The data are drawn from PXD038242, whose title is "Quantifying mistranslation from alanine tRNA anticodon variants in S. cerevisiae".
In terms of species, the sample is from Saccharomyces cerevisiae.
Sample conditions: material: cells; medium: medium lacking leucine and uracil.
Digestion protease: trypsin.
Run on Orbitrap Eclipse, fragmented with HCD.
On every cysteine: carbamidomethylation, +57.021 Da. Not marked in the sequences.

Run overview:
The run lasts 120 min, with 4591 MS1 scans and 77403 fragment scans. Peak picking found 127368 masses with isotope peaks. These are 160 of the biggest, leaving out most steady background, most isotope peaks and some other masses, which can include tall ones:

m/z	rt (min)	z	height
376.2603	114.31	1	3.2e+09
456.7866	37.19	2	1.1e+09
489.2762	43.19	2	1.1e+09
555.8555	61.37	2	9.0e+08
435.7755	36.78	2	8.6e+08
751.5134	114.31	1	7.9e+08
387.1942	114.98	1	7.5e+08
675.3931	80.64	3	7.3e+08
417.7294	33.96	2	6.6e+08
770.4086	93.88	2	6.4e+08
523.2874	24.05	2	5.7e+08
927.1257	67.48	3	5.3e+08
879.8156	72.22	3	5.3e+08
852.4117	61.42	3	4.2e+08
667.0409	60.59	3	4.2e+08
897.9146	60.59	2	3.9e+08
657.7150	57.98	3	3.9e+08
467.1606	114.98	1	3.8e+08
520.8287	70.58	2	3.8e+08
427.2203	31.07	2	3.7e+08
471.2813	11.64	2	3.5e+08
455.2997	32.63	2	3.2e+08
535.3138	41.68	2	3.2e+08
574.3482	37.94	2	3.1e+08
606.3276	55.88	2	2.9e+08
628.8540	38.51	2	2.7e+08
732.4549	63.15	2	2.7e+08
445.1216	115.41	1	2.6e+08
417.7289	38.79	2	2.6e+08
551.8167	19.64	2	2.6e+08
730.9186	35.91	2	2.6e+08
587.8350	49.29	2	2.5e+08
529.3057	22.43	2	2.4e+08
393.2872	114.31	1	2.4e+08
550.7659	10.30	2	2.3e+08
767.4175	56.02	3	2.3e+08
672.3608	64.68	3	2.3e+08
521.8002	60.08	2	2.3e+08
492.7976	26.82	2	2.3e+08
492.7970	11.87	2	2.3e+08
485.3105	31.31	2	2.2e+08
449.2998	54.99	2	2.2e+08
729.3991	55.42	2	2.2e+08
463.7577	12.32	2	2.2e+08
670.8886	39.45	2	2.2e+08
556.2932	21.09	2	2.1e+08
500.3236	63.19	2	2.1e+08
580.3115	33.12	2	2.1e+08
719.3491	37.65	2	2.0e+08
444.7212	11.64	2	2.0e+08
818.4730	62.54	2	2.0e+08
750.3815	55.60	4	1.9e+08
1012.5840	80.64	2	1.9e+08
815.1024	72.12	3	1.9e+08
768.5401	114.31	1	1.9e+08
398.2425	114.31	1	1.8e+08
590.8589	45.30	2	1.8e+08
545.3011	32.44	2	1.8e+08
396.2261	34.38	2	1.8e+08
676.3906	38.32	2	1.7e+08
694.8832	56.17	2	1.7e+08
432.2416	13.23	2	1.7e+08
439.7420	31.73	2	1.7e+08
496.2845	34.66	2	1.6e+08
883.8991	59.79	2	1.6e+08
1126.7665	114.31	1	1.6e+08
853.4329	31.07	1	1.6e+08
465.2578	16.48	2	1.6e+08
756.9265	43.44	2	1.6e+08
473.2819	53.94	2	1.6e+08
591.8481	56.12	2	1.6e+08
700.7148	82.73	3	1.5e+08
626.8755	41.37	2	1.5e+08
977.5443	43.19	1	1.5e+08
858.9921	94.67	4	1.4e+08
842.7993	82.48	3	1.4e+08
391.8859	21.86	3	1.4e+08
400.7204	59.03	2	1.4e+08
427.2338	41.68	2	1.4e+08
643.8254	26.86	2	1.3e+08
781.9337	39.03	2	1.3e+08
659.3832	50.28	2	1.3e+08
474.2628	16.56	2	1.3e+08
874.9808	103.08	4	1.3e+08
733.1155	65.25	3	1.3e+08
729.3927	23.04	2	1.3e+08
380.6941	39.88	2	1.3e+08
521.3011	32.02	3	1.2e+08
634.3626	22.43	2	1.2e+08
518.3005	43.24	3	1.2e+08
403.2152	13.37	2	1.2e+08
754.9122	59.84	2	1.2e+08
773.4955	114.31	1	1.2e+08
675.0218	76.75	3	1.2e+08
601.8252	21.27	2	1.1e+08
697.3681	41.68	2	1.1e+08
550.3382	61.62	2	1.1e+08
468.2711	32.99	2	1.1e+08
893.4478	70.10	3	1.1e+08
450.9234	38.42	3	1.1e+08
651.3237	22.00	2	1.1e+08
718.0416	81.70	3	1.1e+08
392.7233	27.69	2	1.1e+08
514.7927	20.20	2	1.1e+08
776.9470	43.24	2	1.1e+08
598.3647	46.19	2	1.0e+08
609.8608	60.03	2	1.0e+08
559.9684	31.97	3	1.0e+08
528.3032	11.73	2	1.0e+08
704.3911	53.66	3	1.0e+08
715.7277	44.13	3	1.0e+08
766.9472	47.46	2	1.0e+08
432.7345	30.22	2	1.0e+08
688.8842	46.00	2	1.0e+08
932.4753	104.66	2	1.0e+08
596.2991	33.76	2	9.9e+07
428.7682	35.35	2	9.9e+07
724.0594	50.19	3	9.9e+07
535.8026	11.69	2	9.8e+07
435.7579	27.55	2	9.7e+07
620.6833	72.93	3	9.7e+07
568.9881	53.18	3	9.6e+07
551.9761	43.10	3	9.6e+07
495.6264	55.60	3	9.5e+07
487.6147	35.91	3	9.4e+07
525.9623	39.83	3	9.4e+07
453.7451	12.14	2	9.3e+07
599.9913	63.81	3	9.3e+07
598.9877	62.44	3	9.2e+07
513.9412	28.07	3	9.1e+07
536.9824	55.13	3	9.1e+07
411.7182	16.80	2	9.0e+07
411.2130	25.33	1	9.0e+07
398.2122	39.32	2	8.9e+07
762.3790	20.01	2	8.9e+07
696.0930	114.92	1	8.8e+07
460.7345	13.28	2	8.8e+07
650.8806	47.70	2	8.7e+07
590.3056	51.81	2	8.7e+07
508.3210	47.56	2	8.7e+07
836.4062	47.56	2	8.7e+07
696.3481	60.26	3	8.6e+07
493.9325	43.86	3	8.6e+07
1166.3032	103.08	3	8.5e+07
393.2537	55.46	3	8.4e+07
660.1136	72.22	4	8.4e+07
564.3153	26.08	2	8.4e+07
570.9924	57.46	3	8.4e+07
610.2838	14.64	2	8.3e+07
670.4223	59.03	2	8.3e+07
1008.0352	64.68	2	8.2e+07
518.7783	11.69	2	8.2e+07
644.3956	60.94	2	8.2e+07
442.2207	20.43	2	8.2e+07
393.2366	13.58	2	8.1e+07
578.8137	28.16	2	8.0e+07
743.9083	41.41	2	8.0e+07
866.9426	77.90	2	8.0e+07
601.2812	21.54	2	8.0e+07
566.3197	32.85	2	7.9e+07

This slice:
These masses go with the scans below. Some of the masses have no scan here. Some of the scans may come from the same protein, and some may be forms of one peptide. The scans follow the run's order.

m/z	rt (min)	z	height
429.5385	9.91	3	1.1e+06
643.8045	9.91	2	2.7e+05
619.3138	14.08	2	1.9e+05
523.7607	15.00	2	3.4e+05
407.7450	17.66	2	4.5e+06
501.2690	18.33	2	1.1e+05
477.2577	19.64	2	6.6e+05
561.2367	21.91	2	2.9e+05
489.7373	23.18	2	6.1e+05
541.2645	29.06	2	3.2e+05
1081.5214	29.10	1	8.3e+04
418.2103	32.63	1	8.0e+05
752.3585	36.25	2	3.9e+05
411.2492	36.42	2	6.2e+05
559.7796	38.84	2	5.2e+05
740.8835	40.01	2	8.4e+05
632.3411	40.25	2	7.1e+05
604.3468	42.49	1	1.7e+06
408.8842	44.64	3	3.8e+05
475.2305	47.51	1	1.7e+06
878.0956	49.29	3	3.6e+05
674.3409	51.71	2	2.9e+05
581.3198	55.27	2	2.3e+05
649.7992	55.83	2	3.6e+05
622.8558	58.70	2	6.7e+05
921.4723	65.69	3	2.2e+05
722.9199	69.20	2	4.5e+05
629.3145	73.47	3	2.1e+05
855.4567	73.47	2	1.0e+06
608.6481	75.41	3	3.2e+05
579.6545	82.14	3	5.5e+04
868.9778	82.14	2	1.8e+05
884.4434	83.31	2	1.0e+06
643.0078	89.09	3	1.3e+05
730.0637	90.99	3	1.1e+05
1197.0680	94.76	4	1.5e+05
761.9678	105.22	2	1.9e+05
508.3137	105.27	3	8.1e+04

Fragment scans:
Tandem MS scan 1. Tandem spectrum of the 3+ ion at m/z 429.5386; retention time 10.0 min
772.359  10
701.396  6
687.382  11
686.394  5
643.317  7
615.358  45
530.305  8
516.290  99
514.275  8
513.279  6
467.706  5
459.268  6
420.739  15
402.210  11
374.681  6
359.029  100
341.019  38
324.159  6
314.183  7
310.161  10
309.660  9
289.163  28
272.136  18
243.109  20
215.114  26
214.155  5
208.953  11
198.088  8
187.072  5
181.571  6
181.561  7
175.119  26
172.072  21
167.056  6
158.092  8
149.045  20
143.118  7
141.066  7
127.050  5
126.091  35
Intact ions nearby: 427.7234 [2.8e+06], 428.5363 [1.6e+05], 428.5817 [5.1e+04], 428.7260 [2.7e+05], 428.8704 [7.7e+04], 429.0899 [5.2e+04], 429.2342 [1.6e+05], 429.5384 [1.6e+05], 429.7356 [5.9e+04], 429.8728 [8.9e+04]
Fragment matches:
  175.12 y1 +R
  514.28 y4 +THT
  643.32 y5 +E
  772.36 y6 +E
  158.09 y1-NH3
  143.12 a2
Sequence: LGESQEETHTR
Match confidence: probable, 90%
Protein: Probable di- and tripeptidase DUG2 (DUG2, P38149)

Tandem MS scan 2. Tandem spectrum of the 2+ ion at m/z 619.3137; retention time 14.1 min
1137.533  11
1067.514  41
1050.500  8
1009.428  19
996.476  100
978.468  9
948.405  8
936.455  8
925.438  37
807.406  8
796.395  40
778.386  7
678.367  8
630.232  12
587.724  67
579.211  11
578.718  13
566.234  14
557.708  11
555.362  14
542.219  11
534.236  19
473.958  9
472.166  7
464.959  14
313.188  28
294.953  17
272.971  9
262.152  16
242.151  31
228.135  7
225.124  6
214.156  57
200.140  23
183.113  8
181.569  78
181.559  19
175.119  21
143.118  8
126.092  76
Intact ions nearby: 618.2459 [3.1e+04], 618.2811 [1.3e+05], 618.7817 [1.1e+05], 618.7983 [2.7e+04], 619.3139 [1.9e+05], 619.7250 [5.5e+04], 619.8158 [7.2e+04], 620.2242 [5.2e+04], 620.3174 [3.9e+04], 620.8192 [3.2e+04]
Fragment matches:
  175.12 y1 +R
  262.15 y2 +S
  796.40 y6
  925.44 y7 +E
  996.48 y8 +A
  1067.51 y9 +A
  242.15 b2 +K[Acetyl]A
  313.19 b3 +A
  778.39 y6-H2O
  978.47 y8-H2O
  225.12 b2-NH3
  143.12 a1
  214.16 a2
  126.09 imm K(ac)-NH3
Sequence: K[Acetyl]AAESK[Acetyl]NYSR
Match confidence: probable, 90%
Protein: Anaphase-promoting complex subunit 1 (APC1, P53886)

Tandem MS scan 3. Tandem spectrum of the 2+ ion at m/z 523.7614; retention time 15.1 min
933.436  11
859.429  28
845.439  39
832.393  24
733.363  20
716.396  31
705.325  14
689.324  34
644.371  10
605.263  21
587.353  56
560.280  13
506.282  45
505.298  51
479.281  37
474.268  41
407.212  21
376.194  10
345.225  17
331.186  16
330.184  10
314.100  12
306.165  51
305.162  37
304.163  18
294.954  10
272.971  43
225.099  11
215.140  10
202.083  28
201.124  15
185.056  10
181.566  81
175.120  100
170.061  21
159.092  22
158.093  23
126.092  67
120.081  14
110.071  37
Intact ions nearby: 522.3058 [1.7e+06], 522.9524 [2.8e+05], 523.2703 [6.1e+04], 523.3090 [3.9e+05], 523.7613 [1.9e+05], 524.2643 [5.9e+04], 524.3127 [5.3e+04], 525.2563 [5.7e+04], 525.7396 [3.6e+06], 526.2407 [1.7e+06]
Fragment matches:
  175.12 y1 +R
  304.16 y2 +E
  474.27 y3 +K[Acetyl]
  587.35 y4 +L
  716.40 y5 +E
  845.44 y6 +E
  202.08 b2 +SN
  158.09 y1-NH3
  185.06 b2-NH3
  314.10 b3-NH3
  126.09 imm K(ac)-NH3
Sequence: SNEELK[Acetyl]ER
Match confidence: secure, 99%
Protein: Tryptophan permease (TAT2, P38967)

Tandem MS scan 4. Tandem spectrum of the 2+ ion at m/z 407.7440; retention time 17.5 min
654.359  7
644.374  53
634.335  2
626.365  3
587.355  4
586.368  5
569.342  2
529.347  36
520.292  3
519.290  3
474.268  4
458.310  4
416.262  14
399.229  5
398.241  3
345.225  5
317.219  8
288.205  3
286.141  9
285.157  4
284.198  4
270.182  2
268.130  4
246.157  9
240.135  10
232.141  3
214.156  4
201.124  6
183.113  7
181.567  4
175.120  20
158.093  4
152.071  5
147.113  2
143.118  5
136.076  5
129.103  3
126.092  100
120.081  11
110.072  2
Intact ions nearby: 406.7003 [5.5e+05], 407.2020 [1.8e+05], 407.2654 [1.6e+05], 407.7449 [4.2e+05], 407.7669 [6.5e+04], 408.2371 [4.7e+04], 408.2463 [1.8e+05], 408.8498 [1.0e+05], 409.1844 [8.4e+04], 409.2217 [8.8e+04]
Fragment matches:
  175.12 y1 +R
  416.26 y3 +LQ
  529.35 y4 +L
  644.37 y5 +D
  286.14 b3 +GID
  399.23 b4 +L
  158.09 y1-NH3
  626.37 y5-H2O
  268.13 b3-H2O
  143.12 a2
Sequence: GIDLLQR
Match confidence: uncertain, 50%
Also possible: IGDLGLAR, outside chance, 25%; something unlisted, outside chance, 25%
Different peptides fit this precursor.

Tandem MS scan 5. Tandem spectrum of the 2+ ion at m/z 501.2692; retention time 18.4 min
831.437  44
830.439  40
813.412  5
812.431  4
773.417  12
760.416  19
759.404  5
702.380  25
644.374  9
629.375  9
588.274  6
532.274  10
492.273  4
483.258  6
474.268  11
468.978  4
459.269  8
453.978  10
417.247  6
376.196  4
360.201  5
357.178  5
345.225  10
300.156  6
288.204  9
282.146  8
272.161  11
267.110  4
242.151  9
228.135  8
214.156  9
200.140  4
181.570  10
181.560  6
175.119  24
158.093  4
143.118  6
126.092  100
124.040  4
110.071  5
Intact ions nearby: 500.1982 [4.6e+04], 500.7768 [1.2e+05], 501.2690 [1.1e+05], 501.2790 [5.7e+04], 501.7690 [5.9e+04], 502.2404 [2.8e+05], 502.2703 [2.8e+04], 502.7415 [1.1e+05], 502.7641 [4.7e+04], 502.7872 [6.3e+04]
Fragment matches:
  175.12 y1 +R
  288.20 y2 +I
  417.25 y3 +E
  532.27 y4 +D
  702.38 y5 +K[Acetyl]
  300.16 b2 +K[Acetyl]E
  158.09 y1-NH3
  813.41 y6-H2O
  282.15 b2-H2O
  143.12 a1
  272.16 a2
  126.09 imm K(ac)-NH3
Sequence: K[Acetyl]EK[Acetyl]DEIR
Match confidence: probable, 90%
Protein: DASH complex subunit SPC34 (SPC34, P36131)

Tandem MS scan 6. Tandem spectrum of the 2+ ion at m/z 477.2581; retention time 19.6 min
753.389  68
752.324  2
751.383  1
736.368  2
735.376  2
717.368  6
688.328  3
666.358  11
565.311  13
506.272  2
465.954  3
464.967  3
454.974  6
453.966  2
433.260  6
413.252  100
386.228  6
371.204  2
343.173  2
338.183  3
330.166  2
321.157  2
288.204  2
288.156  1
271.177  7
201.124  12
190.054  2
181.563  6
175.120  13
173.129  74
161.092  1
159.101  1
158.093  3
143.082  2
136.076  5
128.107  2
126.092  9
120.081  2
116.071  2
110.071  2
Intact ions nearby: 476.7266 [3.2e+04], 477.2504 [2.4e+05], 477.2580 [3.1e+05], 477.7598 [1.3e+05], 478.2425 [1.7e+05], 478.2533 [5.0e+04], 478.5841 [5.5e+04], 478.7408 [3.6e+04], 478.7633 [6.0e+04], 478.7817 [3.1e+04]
Fragment matches:
  175.12 y1 +R
  338.18 y2 +Y
  565.31 y4 +GK[Acetyl]
  666.36 y5 +T
  753.39 y6 +S
  201.12 b2 +SI
  288.16 b3 +S
  158.09 y1-NH3
  321.16 y2-NH3
  735.38 y6-H2O
  736.37 y6-NH3
  173.13 a2
  126.09 imm K(ac)-NH3
  136.08 imm Y
Sequence: SISTGK[Acetyl]YR
Match confidence: secure, 99%
Protein: Trafficking protein particle complex subunit BET5 (BET5, Q03630)

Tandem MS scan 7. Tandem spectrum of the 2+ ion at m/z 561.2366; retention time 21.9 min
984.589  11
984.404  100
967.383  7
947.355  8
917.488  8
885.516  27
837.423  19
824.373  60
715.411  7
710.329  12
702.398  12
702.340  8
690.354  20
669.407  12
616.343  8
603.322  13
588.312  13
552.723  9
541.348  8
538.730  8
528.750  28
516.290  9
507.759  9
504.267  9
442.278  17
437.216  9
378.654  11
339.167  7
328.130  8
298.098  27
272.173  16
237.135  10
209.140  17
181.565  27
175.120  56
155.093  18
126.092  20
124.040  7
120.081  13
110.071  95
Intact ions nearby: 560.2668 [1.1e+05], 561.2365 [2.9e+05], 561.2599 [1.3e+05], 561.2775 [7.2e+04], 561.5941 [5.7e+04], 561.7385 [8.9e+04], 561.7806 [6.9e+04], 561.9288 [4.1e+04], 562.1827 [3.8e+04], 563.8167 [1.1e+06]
Fragment matches:
  175.12 y1 +R
  437.22 y3 +FD
  710.33 y5 +CI
  824.37 y6 +N
  984.40 y7 +C
  298.10 b2 +HC
  947.36 b7
  967.38 y7-NH3
  552.72 parent-NH3(2+)
  110.07 imm H
  120.08 imm F
Sequence: HCNCIFDR
Match confidence: secure, 99%
Protein: Trafficking protein particle complex subunit BET5 (BET5, Q03630)
Apparently also in the isolation window: GM[Oxidation]TM[Oxidation]QVAVPR, 2+, precursor 561.28. Ions: y2 272.17, y4 442.28, y5 541.35, y6 669.41, y8 917.49

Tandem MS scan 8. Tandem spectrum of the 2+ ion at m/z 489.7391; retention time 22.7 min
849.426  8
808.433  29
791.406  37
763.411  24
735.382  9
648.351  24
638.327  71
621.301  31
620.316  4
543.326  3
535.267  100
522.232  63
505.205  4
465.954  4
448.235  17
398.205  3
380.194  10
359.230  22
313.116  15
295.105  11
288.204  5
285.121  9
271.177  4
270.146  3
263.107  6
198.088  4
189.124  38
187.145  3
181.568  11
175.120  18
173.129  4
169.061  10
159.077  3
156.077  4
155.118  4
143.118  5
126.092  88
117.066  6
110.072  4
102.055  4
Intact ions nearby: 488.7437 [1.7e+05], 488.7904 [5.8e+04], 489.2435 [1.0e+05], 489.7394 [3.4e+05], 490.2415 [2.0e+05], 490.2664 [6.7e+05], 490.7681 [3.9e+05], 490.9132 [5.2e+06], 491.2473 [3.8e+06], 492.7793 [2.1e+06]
Fragment matches:
  175.12 y1 +R
  288.20 y2 +L
  448.24 y3 +C
  535.27 y4 +S
  648.35 y5 +I
  735.38 y6 +S
  849.43 y8 +GG
  271.18 y2-NH3
  169.06 b2-H2O
  313.12 b4-H2O
  102.06 a1
  159.08 a2
Sequence: EGGSISCLR
Match confidence: secure, 99%
Protein: Probable di- and tripeptidase DUG2 (DUG2, P38149)

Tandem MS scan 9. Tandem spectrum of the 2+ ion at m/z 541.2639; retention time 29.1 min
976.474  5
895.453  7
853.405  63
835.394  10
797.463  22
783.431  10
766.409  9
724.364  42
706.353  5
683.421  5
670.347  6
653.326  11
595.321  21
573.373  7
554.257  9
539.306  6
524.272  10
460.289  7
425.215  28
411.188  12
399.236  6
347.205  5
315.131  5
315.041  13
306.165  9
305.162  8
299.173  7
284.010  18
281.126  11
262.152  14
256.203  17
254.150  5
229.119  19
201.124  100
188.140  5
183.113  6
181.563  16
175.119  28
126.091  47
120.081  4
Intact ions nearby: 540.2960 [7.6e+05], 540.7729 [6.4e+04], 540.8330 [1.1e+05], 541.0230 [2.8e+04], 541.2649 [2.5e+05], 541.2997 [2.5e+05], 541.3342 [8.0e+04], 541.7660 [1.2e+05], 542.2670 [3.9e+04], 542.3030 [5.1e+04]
Fragment matches:
  175.12 y1 +R
  262.15 y2 +S
  425.22 y3 +Y
  595.32 y4 +K[Acetyl]
  724.36 y5 +E
  853.41 y6 +E
  229.12 b2 +DL
  706.35 y5-H2O
  835.39 y6-H2O
  201.12 a2
  126.09 imm K(ac)-NH3
Sequence: DLEEK[Acetyl]YSR
Match confidence: secure, 99%
Protein: DNA polymerase delta catalytic subunit (POL3, P15436)

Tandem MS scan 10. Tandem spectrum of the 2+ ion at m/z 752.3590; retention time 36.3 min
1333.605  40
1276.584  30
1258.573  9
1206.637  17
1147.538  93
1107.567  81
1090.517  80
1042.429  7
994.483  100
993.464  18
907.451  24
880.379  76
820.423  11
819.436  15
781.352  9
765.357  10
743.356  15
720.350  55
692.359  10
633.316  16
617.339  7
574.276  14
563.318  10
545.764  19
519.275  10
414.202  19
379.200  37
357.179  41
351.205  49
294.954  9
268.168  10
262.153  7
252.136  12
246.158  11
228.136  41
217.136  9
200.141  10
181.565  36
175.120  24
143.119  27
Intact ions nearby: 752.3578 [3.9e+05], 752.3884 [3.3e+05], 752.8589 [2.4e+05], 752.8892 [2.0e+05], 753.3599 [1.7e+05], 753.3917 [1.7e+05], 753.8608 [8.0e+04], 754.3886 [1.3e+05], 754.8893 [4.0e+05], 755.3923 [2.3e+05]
Fragment matches:
  175.12 y1 +R
  246.16 y2 +A
  519.28 y4 +CL
  633.32 y5 +N
  720.35 y6 +S
  880.38 y7 +C
  993.46 y8 +L
  1090.52 y9 +P
  545.76 y9(2+)
  1147.54 y10 +G
  574.28 y10(2+)
  1276.58 y11 +E
  1333.61 y12 +G
  228.14 b2 +K[Acetyl]G
  357.18 b3 +E
  414.20 b4 +G
  1258.57 b11
  143.12 a1
  200.14 a2
  743.36 parent-H2O(2+)
  268.17 int(GPL)
Sequence: K[Acetyl]GEGPLCSNCLAR
Match confidence: secure, 98%
Protein: DNA polymerase delta catalytic subunit (POL3, P15436)

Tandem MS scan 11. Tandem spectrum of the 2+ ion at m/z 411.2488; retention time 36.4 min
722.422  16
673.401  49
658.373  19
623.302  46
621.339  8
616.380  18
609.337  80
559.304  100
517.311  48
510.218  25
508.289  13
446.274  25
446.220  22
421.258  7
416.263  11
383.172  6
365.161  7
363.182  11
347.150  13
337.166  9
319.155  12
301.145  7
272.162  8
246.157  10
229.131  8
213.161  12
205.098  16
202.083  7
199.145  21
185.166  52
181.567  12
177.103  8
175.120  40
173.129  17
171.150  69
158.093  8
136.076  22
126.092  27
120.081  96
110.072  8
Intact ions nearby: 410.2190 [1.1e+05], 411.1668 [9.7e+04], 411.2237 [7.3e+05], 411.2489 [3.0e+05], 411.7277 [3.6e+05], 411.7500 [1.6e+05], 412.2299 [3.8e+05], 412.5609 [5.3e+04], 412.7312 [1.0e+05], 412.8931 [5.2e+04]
Fragment matches:
  175.12 y1 +R
  246.16 y2 +A
  446.27 y4 +SL
  609.34 y5 +Y
  722.42 y6 +L
  213.16 b2 +VL
  158.09 y1-NH3
  229.13 y2-NH3
  185.17 a2
  272.16 int(SLA)
  136.08 imm Y
Sequence: VLYSLAR
Match confidence: secure, 99%
Protein: Lysine-specific permease (LYP1, P32487)

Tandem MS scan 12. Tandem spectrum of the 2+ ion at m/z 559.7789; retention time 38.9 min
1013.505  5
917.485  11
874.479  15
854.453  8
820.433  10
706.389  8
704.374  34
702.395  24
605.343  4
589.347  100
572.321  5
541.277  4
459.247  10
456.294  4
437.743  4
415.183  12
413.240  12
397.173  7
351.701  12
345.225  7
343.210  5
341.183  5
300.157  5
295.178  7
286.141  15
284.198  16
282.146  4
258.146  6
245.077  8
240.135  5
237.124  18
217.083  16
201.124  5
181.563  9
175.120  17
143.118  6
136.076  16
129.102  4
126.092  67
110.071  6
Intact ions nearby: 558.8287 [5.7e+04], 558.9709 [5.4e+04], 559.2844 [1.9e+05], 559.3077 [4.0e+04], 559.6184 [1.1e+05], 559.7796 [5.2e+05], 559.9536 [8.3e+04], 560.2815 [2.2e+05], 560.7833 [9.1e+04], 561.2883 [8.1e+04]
Fragment matches:
  175.12 y1 +R
  345.23 y2 +K[Acetyl]
  589.35 y4 +PF
  295.18 y4(2+)
  704.37 y5 +D
  874.48 y6 +K[Acetyl]
  437.74 y6(2+)
  245.08 b2 +DE
  415.18 b3 +K[Acetyl]
  572.32 y4-NH3
  397.17 b3-H2O
  217.08 a2
  258.15 int(K[Acetyl]D-CO)
  282.15 int(EK[Acetyl]-H2O)
  286.14 int(K[Acetyl]D)
  300.16 int(EK[Acetyl])
  126.09 imm K(ac)-NH3
  143.12 imm K(ac)
Sequence: DEK[Acetyl]DPFK[Acetyl]R
Match confidence: probable, 90%
Protein: DNA polymerase delta catalytic subunit (POL3, P15436)

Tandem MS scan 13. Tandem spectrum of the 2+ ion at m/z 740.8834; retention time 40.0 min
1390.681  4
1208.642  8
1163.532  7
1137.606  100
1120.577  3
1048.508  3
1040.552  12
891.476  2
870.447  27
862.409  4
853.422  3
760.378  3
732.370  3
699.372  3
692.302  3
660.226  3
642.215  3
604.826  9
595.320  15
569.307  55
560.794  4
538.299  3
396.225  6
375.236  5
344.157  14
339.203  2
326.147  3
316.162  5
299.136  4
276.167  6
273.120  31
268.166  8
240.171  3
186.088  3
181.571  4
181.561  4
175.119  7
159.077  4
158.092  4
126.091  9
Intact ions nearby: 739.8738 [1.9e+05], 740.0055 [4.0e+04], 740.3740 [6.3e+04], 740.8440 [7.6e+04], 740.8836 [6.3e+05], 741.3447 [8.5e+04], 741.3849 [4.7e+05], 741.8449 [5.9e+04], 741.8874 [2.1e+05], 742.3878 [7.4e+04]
Fragment matches:
  175.12 y1 +R
  276.17 y2 +T
  375.24 y3 +V
  538.30 y4 +Y
  595.32 y5 +G
  870.45 y7 +QF
  1040.55 y8 +K[Acetyl]
  1137.61 y9 +P
  569.31 y9(2+)
  1208.64 y10 +A
  604.83 y10(2+)
  159.08 b2 +TG
  273.12 b3 +N
  344.16 b4 +A
  158.09 y1-NH3
  853.42 y7-NH3
  1120.58 y9-NH3
  560.79 y9-NH3(2+)
  326.15 b4-H2O
  316.16 a4
  732.37 parent-NH3(2+)
  186.09 int(NA)
  240.17 int(PK[Acetyl]-CO)
  268.17 int(PK[Acetyl])
  339.20 int(APK[Acetyl])
  396.23 int(PK[Acetyl]Q)
  126.09 imm K(ac)-NH3
Sequence: TGNAPK[Acetyl]QFGYVTR
Match confidence: secure, 99%
Protein: Lysine-specific permease (LYP1, P32487)

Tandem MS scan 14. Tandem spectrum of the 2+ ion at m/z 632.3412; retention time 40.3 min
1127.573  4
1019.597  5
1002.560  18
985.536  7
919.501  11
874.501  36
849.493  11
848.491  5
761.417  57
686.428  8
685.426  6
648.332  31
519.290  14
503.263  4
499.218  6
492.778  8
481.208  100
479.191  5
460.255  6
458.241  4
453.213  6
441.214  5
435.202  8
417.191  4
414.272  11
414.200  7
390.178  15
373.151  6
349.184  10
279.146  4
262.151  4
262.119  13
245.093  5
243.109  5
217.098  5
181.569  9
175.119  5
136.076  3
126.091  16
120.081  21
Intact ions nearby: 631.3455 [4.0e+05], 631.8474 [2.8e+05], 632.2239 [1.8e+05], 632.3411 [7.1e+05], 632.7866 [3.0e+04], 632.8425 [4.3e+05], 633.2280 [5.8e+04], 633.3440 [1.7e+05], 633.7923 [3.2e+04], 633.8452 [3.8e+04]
Fragment matches:
  175.12 y1 +R
  262.15 y2 +S
  349.18 y3 +S
  519.29 y4 +K[Acetyl]
  648.33 y5 +E
  761.42 y6 +L
  874.50 y7 +L
  1002.56 y8 +Q
  262.12 b2 +FN
  390.18 b3 +Q
  503.26 b4 +L
  985.54 y8-NH3
  492.78 y8-H2O(2+)
  245.09 b2-NH3
  373.15 b3-NH3
  243.11 int(NQ)
  120.08 imm F
  126.09 imm K(ac)-NH3
Sequence: FNQLLEK[Acetyl]SSR
Match confidence: secure, 99%
Protein: Probable di- and tripeptidase DUG2 (DUG2, P38149)

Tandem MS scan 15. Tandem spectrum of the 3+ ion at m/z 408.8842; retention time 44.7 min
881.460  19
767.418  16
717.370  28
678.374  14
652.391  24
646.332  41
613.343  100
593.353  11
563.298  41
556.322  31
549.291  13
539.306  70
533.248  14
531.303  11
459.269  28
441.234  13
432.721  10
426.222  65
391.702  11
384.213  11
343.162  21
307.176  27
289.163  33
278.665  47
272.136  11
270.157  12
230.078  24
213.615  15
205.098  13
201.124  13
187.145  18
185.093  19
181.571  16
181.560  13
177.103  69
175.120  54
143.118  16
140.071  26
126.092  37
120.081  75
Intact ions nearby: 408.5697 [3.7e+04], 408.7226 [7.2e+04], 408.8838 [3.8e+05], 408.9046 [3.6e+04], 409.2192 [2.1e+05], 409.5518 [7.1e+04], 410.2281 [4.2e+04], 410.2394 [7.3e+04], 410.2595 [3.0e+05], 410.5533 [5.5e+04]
Fragment matches:
  175.12 y1 +R
  289.16 y2 +N
  426.22 y3 +H
  213.62 y3(2+)
  539.31 y4 +L
  270.16 y4(2+)
  652.39 y5 +I
  767.42 y6 +D
  384.21 y6(2+)
  881.46 y7 +N
  441.23 y7(2+)
  272.14 y2-NH3
  432.72 y7-NH3(2+)
  343.16 int(IND)
Sequence: ETINDILHNR
Match confidence: secure, 99%
Protein: DNA polymerase delta catalytic subunit (POL3, P15436)

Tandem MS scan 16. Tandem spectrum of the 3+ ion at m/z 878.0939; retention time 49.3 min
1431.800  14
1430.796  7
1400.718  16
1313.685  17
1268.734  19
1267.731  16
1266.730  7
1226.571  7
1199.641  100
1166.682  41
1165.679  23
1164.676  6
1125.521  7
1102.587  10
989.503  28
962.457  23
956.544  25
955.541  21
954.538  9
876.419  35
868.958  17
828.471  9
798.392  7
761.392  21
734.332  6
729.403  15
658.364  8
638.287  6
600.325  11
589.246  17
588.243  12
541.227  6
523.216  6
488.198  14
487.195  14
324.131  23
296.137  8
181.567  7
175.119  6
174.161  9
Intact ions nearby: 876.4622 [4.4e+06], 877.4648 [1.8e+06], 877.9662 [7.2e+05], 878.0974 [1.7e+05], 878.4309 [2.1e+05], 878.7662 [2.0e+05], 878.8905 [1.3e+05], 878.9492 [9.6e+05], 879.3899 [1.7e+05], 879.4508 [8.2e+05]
Fragment matches:
  175.12 y1 +R
  658.36 y5
  729.40 y6 +A
  828.47 y7 +V
Sequence: IEPPAMHAEPLDTDESAVAAK[Acetyl]NQR
Match confidence: uncertain, 60%
Also possible: something unlisted, uncertain, 40%
Protein: Chromatin assembly factor 1 subunit B (CAC2, Q04199), if the peptide is right
Apparently also in the isolation window: VGEASNPLLDGNNLSTR, 2+, precursor 878.95. Ions: y7 761.39, y8 876.42, y9 989.50, y10 1102.59, y11 1199.64, y12 1313.69, y13 1400.72

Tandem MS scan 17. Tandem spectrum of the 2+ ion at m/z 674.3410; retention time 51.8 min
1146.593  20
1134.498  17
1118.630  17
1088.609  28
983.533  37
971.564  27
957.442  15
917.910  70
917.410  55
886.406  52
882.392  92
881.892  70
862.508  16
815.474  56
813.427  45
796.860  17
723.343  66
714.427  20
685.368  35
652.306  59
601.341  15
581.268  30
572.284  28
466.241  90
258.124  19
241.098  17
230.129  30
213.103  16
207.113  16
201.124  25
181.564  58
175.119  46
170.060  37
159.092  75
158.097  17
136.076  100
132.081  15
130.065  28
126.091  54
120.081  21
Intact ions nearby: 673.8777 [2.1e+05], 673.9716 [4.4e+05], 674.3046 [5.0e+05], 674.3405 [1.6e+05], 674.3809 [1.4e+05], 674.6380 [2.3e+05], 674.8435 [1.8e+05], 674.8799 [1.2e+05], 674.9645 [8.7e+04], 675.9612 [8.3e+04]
Fragment matches:
  175.12 y1 +R
  572.28 y4 +SYF
  685.37 y5 +L
  813.43 y6 +Q
  983.53 y7 +K[Acetyl]
  1146.59 y8 +Y
  120.08 imm F
  126.09 imm K(ac)-NH3
  136.08 imm Y
Sequence: NSYK[Acetyl]QLSYFR
Match confidence: secure, 99%
Protein: Protein SLF1 (SLF1, Q12034)

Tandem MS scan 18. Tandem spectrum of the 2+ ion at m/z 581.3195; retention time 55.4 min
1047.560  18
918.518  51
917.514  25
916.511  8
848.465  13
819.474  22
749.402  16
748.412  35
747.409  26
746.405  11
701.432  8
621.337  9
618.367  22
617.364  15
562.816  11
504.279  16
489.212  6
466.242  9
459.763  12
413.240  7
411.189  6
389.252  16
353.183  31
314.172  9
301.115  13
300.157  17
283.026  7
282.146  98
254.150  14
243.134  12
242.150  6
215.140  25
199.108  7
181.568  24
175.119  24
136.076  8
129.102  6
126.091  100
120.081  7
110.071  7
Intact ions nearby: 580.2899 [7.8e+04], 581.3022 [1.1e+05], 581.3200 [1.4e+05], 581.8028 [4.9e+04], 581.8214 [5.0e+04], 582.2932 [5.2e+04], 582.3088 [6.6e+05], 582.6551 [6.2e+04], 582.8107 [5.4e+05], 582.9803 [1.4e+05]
Fragment matches:
  175.12 y1 +R
  621.34 y5
  749.40 y6 +Q
  848.47 y7 +V
  314.17 b3 +VDV
  413.24 b4 +V
  120.08 imm F
Sequence: VDVVQEGLFR
Match confidence: probable, 90%
Protein: Arginine metabolism regulation protein II (ARG81, P05085)

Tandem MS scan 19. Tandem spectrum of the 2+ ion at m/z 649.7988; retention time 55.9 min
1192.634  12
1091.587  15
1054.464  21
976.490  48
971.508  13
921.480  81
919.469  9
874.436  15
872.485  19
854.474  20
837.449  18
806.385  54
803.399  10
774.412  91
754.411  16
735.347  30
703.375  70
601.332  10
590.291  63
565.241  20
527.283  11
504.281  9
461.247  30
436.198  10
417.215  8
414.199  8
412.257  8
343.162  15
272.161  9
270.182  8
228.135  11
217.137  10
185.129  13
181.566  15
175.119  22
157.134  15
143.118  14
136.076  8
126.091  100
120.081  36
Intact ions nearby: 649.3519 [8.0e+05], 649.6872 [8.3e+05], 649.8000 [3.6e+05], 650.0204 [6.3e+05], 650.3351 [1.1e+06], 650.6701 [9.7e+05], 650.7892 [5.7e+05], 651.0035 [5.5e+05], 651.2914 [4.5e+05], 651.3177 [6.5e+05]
Fragment matches:
  175.12 y1 +R
  1054.46 y9
  217.14 a2
  120.08 imm F
Sequence: IMSFDIECAGR
Match confidence: uncertain, 60%
Also possible: something unlisted, uncertain, 40%
Protein: DNA polymerase delta catalytic subunit (POL3, P15436), if the peptide is right

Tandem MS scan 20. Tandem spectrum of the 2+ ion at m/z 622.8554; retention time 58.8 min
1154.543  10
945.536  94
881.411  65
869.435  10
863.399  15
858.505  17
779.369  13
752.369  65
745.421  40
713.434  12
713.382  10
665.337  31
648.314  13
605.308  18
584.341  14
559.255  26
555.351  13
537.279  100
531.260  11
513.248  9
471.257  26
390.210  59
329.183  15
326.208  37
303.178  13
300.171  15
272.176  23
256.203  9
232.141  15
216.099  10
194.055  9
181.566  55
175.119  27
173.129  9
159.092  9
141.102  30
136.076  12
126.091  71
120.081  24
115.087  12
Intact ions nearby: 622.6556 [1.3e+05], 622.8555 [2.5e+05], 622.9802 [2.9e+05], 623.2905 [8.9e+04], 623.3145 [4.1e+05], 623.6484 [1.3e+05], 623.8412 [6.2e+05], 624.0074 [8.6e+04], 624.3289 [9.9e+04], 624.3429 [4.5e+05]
Fragment matches:
  175.12 y1 +R
  745.42 y6
  858.51 y7 +I
  945.54 y8 +S
  300.17 b2 +IW
  272.18 a2
  126.09 imm K(ac)-NH3
  159.09 imm W
Sequence: IWSIGEK[Acetyl]TIR
Match confidence: probable, 90%
Protein: Probable di- and tripeptidase DUG2 (DUG2, P38149)

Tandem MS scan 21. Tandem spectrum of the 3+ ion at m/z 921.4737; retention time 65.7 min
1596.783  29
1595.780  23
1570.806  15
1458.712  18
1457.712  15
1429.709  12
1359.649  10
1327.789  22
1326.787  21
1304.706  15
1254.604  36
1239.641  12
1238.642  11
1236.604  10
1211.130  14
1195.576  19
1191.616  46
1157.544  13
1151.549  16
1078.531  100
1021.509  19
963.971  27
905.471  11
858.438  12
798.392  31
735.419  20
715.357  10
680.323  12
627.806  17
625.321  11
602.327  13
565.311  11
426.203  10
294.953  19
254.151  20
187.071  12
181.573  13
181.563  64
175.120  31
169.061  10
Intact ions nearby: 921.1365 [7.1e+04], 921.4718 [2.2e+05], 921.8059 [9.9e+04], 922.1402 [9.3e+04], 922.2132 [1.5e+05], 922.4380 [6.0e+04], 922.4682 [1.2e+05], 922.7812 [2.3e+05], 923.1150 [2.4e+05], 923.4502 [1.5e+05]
Fragment matches:
  175.12 y1 +R
  565.31 y4 +LYN
  735.42 y5 +K[Acetyl]
  1021.51 y8 +GND
  1078.53 y9 +G
  1191.62 y10 +I
  1304.71 y11 +I
  1238.64 y22(2+)
  187.07 b2 +EG
  1195.58 b12
  1457.71 b14 +YV
  1570.81 b15 +I
  169.06 b2-H2O
  1429.71 a14
  254.15 int(VGP)
  1458.71 b14+i
Sequence: EGVGPNVGDRVDYVIIGGNDK[Acetyl]LYNR via the M+1 peak
Match confidence: probable, 90%
Protein: DNA polymerase delta catalytic subunit (POL3, P15436)

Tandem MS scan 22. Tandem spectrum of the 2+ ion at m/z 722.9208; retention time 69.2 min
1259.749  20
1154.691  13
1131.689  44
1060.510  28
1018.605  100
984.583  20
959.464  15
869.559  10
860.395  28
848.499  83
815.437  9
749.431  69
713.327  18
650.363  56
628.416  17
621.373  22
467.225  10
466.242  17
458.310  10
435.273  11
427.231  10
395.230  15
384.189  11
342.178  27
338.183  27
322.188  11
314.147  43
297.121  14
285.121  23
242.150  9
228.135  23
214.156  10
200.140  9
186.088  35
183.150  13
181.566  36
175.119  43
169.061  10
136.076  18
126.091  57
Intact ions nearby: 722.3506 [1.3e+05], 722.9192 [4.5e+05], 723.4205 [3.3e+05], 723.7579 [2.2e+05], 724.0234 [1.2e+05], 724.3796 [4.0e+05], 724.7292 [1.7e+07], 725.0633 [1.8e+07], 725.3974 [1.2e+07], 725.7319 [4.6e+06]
Fragment matches:
  175.12 y1 +R
  322.19 y2 +F
  435.27 y3 +L
  650.36 y5 +SQ
  749.43 y6 +V
  848.50 y7 +V
  1018.61 y8 +K[Acetyl]
  1131.69 y9 +I
  1259.75 y10 +Q
  186.09 b2 +GQ
  314.15 b3 +Q
  427.23 b4 +I
  621.37 y10-H2O(2+)
  169.06 b2-NH3
  297.12 b3-NH3
  214.16 int(QI-CO)
  242.15 int(QI)
  126.09 imm K(ac)-NH3
Sequence: GQQIK[Acetyl]VVSQLFR
Match confidence: secure, 99%
Protein: DNA polymerase delta catalytic subunit (POL3, P15436)

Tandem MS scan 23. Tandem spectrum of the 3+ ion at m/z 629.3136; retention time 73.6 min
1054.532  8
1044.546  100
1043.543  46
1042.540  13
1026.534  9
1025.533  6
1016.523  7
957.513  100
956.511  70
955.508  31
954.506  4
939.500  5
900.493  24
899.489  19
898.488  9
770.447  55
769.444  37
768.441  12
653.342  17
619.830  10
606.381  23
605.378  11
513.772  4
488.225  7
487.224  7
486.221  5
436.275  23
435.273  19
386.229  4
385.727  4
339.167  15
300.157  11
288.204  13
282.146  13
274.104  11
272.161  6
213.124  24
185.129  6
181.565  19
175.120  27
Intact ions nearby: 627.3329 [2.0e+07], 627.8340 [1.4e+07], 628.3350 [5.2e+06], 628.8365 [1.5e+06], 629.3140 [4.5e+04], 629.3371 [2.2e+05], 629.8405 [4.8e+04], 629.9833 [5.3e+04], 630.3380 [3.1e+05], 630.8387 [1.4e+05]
Fragment matches:
  175.12 y1 +R
  653.34 y5
Sequence: TNYLFHNETLPSFFR
Match confidence: uncertain, 60%
Also possible: something unlisted, uncertain, 40%
Protein: Chromatin assembly factor 1 subunit B (CAC2, Q04199), if the peptide is right

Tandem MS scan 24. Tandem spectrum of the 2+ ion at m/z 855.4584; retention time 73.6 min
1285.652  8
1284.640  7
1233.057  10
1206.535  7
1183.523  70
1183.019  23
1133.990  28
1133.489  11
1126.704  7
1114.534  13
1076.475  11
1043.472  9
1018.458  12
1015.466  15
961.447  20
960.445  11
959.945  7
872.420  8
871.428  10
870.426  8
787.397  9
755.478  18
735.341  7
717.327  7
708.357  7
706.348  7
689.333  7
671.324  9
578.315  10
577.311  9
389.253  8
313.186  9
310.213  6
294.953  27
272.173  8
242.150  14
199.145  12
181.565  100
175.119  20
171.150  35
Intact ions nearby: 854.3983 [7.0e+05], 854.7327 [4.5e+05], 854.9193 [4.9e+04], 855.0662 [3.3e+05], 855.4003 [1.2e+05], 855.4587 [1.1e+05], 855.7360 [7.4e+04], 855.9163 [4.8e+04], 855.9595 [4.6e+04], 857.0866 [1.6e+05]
Fragment matches:
  175.12 y1 +R
  1015.47 y8
  1114.53 y9 +V
  1284.64 y10 +K[Acetyl]
  242.15 b2 +AK[Acetyl]
  313.19 b3 +A
  1285.65 y10+i
Sequence: AK[Acetyl]ALK[Acetyl]VNDFPYFGR
Match confidence: uncertain, 40%
Also possible: something unlisted, uncertain, 60%
Protein: DNA polymerase delta catalytic subunit (POL3, P15436), if the peptide is right

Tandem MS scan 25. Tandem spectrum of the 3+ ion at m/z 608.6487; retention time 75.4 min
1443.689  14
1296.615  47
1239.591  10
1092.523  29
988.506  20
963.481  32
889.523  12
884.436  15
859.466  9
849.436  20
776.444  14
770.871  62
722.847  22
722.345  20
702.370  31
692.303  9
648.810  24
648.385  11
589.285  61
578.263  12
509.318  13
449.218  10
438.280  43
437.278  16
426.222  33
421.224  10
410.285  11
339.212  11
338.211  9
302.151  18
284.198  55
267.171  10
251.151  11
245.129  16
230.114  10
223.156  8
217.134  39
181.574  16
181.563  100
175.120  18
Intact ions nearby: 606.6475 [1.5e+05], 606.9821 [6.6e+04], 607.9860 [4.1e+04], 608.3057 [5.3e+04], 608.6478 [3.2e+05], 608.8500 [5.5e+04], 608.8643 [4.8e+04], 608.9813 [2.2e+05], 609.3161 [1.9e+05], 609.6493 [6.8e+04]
Fragment matches:
  175.12 y1 +R
  426.22 y3 +HN
  589.29 y4 +Y
  702.37 y5 +I
  849.44 y6 +F
  963.48 y7 +N
  1092.52 y8 +E
  1239.59 y9 +F
  1296.62 y10 +G
  648.81 y10(2+)
  1443.69 y11 +F
  722.35 y11(2+)
  770.87 y12(2+) +P
  284.20 b2 +LK[Acetyl]
  267.17 b2-NH3
  217.13 int(PF-CO)
  245.13 int(PF)
  302.15 int(PFG)
  449.22 int(PFGF)
  578.26 int(PFGFE)
  692.30 int(PFGFEN)
  722.85 y11(2+)+i
Sequence: LK[Acetyl]PFGFENFIYHNR
Match confidence: secure, 98%
Protein: Glyoxylate reductase 1 (GOR1, P53839)

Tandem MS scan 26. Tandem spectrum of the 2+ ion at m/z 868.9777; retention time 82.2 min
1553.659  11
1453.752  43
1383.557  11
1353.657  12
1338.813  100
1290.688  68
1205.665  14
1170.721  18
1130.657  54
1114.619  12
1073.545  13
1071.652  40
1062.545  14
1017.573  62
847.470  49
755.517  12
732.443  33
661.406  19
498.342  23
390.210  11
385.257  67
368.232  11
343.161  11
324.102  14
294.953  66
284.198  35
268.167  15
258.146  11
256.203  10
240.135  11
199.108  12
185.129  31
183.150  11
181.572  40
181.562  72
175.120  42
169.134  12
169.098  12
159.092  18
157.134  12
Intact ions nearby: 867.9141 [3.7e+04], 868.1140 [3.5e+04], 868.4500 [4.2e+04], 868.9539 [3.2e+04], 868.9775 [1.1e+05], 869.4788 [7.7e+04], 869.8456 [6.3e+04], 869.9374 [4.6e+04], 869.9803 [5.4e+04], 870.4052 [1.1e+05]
Fragment matches:
  175.12 y1 +R
  385.26 y3 +PL
  498.34 y4 +L
  661.41 y5 +Y
  732.44 y6 +A
  847.47 y7 +D
  1017.57 y8 +K[Acetyl]
  1130.66 y9 +L
  1290.69 y10 +C
  1453.75 y11 +Y
  185.13 b2 +LA
  284.20 b3 +V
  368.23 y3-NH3
  157.13 a2
  256.20 a3
  324.10 int(YC)
Sequence: LAVYCLK[Acetyl]DAYLPLR
Match confidence: secure, 99%
Protein: DNA polymerase delta catalytic subunit (POL3, P15436)

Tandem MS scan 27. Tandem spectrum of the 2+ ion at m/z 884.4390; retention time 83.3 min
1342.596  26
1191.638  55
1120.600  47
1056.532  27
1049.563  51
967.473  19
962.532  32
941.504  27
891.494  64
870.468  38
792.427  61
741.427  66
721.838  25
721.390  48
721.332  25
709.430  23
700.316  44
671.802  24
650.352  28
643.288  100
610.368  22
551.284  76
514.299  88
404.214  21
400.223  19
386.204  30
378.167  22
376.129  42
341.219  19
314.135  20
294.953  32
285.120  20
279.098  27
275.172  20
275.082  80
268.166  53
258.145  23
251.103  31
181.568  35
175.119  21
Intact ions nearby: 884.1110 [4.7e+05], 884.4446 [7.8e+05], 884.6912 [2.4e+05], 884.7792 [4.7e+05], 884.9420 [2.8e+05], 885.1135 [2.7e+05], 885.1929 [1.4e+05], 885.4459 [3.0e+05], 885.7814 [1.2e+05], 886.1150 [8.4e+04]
Fragment matches: no ion series assigned
Sequence: unidentified

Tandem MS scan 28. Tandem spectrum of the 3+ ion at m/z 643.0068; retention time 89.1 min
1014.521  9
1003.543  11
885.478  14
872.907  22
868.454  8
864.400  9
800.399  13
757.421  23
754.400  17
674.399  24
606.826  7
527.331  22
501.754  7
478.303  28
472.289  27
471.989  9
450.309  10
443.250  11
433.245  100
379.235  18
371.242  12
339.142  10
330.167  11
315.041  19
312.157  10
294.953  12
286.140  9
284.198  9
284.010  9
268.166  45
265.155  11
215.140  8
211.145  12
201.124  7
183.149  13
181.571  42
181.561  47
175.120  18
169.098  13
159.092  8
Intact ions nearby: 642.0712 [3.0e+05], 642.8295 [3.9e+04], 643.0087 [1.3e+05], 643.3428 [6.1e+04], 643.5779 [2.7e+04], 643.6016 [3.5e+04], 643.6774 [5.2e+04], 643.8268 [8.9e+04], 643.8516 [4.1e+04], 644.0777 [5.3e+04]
Fragment matches:
  175.12 y1 +R
  472.29 y4 +SPI
  757.42 y7 +LGD
  885.48 y8 +Q
  1014.52 y9 +E
  201.12 b2 +VT
  330.17 b3 +E
  443.25 b4 +L
  800.40 b7 +LDE
  868.45 y8-NH3
  312.16 b3-H2O
  286.14 int(LGD)
Sequence: VTELLDELEQLGDSPIR
Match confidence: secure, 99%
Protein: Peroxisomal membrane protein import receptor PEX19 (PEX19, Q07418)

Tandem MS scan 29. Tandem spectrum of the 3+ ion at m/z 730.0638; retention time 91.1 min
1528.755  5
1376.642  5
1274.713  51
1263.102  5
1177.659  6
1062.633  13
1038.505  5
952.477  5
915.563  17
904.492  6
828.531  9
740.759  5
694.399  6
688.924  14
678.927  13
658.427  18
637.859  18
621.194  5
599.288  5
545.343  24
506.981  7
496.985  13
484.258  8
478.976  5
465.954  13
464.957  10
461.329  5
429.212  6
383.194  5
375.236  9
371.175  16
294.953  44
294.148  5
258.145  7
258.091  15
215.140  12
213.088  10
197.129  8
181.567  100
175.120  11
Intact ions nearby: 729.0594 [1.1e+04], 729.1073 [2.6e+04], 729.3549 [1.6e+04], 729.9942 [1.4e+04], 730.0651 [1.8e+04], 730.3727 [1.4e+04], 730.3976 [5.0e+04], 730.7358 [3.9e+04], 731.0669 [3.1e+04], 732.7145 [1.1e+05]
Fragment matches:
  175.12 y1 +R
  375.24 y3 +SI
  545.34 y4 +K[Acetyl]
  658.43 y5 +I
  828.53 y6 +K[Acetyl]
  915.56 y7 +S
  1062.63 y8 +F
  1177.66 y9 +D
  1274.71 y10 +P
  637.86 y10(2+)
  694.40 y11(2+) +L
  215.14 a2
  371.18 int(PCL)
  484.26 int(PCLL)
Sequence: EISTPCLLPDFSK[Acetyl]IK[Acetyl]SIR
Match confidence: probable, 90%
Protein: Anaphase-promoting complex subunit 1 (APC1, P53886)

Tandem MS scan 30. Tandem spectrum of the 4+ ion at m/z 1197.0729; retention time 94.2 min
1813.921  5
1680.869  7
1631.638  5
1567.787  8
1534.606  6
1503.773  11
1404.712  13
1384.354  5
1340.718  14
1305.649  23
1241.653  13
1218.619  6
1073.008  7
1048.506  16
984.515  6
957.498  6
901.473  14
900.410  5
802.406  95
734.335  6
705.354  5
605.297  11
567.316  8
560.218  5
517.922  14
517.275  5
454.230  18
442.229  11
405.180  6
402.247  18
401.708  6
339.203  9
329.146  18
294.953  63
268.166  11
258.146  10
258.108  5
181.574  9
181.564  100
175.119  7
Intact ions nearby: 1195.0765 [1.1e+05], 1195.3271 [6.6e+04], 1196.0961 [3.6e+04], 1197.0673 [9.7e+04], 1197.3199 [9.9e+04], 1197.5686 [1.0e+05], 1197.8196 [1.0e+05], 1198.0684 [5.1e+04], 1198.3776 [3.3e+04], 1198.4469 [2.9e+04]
Fragment matches: no ion series assigned
Sequence: unidentified

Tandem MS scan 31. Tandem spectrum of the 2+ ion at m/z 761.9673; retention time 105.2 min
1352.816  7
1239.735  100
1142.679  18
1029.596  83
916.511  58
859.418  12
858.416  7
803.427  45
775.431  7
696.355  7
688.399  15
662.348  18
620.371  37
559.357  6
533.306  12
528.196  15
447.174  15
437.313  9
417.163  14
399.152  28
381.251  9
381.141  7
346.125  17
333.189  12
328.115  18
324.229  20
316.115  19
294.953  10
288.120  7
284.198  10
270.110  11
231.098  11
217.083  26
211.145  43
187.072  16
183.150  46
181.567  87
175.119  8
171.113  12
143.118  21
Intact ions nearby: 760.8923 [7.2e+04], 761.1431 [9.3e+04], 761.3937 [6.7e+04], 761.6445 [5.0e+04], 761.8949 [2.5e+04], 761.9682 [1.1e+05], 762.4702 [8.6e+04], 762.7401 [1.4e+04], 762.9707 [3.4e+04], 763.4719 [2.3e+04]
Fragment matches:
  175.12 y1 +R
  333.19 y3 +SA
  559.36 y5 +LI
  688.40 y6 +E
  803.43 y7 +D
  916.51 y8 +L
  1029.60 y9 +I
  1142.68 y10 +I
  1239.74 y11 +P
  620.37 y11(2+)
  1352.82 y12 +L
  171.11 b2 +GI
  284.20 b3 +L
  381.25 b4 +P
  143.12 a2
  183.15 int(LP-CO)
  211.15 int(LP)
  324.23 int(ILP)
  437.31 int(ILPI)
Sequence: GILPIILDELISAR
Match confidence: secure, 99%
Protein: DNA polymerase delta catalytic subunit (POL3, P15436)

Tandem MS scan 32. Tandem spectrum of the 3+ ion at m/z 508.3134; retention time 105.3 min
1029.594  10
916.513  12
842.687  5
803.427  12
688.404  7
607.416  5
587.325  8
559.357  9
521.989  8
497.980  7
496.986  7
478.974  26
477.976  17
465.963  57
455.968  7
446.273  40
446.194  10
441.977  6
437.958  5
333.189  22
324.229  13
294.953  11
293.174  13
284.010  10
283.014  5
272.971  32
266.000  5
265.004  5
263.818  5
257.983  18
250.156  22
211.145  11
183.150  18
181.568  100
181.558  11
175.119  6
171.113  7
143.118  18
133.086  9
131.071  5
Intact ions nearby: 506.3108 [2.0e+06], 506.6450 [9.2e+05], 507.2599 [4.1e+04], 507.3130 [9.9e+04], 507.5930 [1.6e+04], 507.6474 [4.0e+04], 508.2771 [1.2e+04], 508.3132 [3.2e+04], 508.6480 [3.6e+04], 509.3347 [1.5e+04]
The same neutral mass as scan 31, at another charge and at about the same time. The peaks in common include scan 31's b2, y1, y3, y5, y6, y7, y8 and y9.
Fragment matches:
  175.12 y1 +R
  333.19 y3 +SA
  446.27 y4 +I
  559.36 y5 +L
  688.40 y6 +E
  803.43 y7 +D
  916.51 y8 +L
  1029.59 y9 +I
  171.11 b2 +GI
  607.42 b6
  143.12 a2
  324.23 int(ILP)
Sequence: GILPIILDELISAR
Match confidence: secure, 99%
Protein: DNA polymerase delta catalytic subunit (POL3, P15436)

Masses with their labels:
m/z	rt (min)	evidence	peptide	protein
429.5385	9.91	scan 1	LGESQEETHTR	DUG2
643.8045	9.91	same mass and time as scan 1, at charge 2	LGESQEETHTR	DUG2
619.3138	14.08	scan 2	K[Acetyl]AAESK[Acetyl]NYSR	APC1
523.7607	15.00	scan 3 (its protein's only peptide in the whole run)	SNEELK[Acetyl]ER	TAT2 (rests on one peptide)
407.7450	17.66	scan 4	GIDLLQR (only a guess)	-
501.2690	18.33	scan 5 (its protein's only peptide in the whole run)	K[Acetyl]EK[Acetyl]DEIR	SPC34 (rests on one peptide)
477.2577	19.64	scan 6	SISTGK[Acetyl]YR	BET5
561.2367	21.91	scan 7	HCNCIFDR	BET5
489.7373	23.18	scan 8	EGGSISCLR	DUG2
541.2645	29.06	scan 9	DLEEK[Acetyl]YSR	POL3
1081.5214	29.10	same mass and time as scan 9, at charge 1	DLEEK[Acetyl]YSR	POL3
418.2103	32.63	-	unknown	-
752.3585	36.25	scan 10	K[Acetyl]GEGPLCSNCLAR	POL3
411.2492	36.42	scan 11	VLYSLAR	LYP1
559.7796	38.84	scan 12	DEK[Acetyl]DPFK[Acetyl]R	POL3
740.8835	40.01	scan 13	TGNAPK[Acetyl]QFGYVTR	LYP1
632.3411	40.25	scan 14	FNQLLEK[Acetyl]SSR	DUG2
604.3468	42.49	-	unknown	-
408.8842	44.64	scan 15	ETINDILHNR	POL3
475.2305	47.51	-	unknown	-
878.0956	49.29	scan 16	IEPPAMHAEPLDTDESAVAAK[Acetyl]NQR (uncertain)	CAC2, if the peptide is right
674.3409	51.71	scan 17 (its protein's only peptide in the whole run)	NSYK[Acetyl]QLSYFR	SLF1 (rests on one peptide)
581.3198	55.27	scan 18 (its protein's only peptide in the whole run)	VDVVQEGLFR	ARG81 (rests on one peptide)
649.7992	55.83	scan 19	IMSFDIECAGR (uncertain)	POL3, if the peptide is right
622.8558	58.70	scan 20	IWSIGEK[Acetyl]TIR	DUG2
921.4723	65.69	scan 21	EGVGPNVGDRVDYVIIGGNDK[Acetyl]LYNR via the M+1 peak	POL3
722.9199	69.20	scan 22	GQQIK[Acetyl]VVSQLFR	POL3
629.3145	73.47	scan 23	TNYLFHNETLPSFFR (uncertain)	CAC2, if the peptide is right
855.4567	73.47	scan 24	AK[Acetyl]ALK[Acetyl]VNDFPYFGR (only a guess)	POL3, if the peptide is right
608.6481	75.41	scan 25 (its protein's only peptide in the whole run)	LK[Acetyl]PFGFENFIYHNR	GOR1 (rests on one peptide)
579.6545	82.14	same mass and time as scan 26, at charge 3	LAVYCLK[Acetyl]DAYLPLR	POL3
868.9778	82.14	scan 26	LAVYCLK[Acetyl]DAYLPLR	POL3
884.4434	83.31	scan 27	unknown	-
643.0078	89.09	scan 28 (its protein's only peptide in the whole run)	VTELLDELEQLGDSPIR	PEX19 (rests on one peptide)
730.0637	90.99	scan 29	EISTPCLLPDFSK[Acetyl]IK[Acetyl]SIR	APC1
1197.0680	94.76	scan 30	unknown	-
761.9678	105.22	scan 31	GILPIILDELISAR	POL3
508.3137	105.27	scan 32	GILPIILDELISAR	POL3

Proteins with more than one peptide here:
- Scans 1, 8, 14 and 20: 4 peptides of Probable di- and tripeptidase DUG2 (DUG2, P38149). These scans cover residues 60-70, 96-105, 236-245 and 822-830 of its 878 residues.
- Scans 2 and 29: 2 peptides of Anaphase-promoting complex subunit 1 (APC1, P53886). These scans cover residues 1586-1603 and 1661-1670 of its 1748 residues.
- Scans 6 and 7: 2 peptides of Trafficking protein particle complex subunit BET5 (BET5, Q03630). These scans cover residues 12-19 and 69-76 of its 159 residues.
- Scans 9, 10, 12, 15, 21, 22, 26, 31 and 32: 8 peptides of DNA polymerase delta catalytic subunit (POL3, P15436). These scans cover residues 513-526, 555-566, 661-674, 683-690, 872-881, 914-938, 1018-1030 and 1044-1051 of its 1097 residues. Scans 19 and 24 may belong here too.
- Scans 11 and 13: 2 peptides of Lysine-specific permease (LYP1, P32487). These scans cover residues 422-441 of its 611 residues.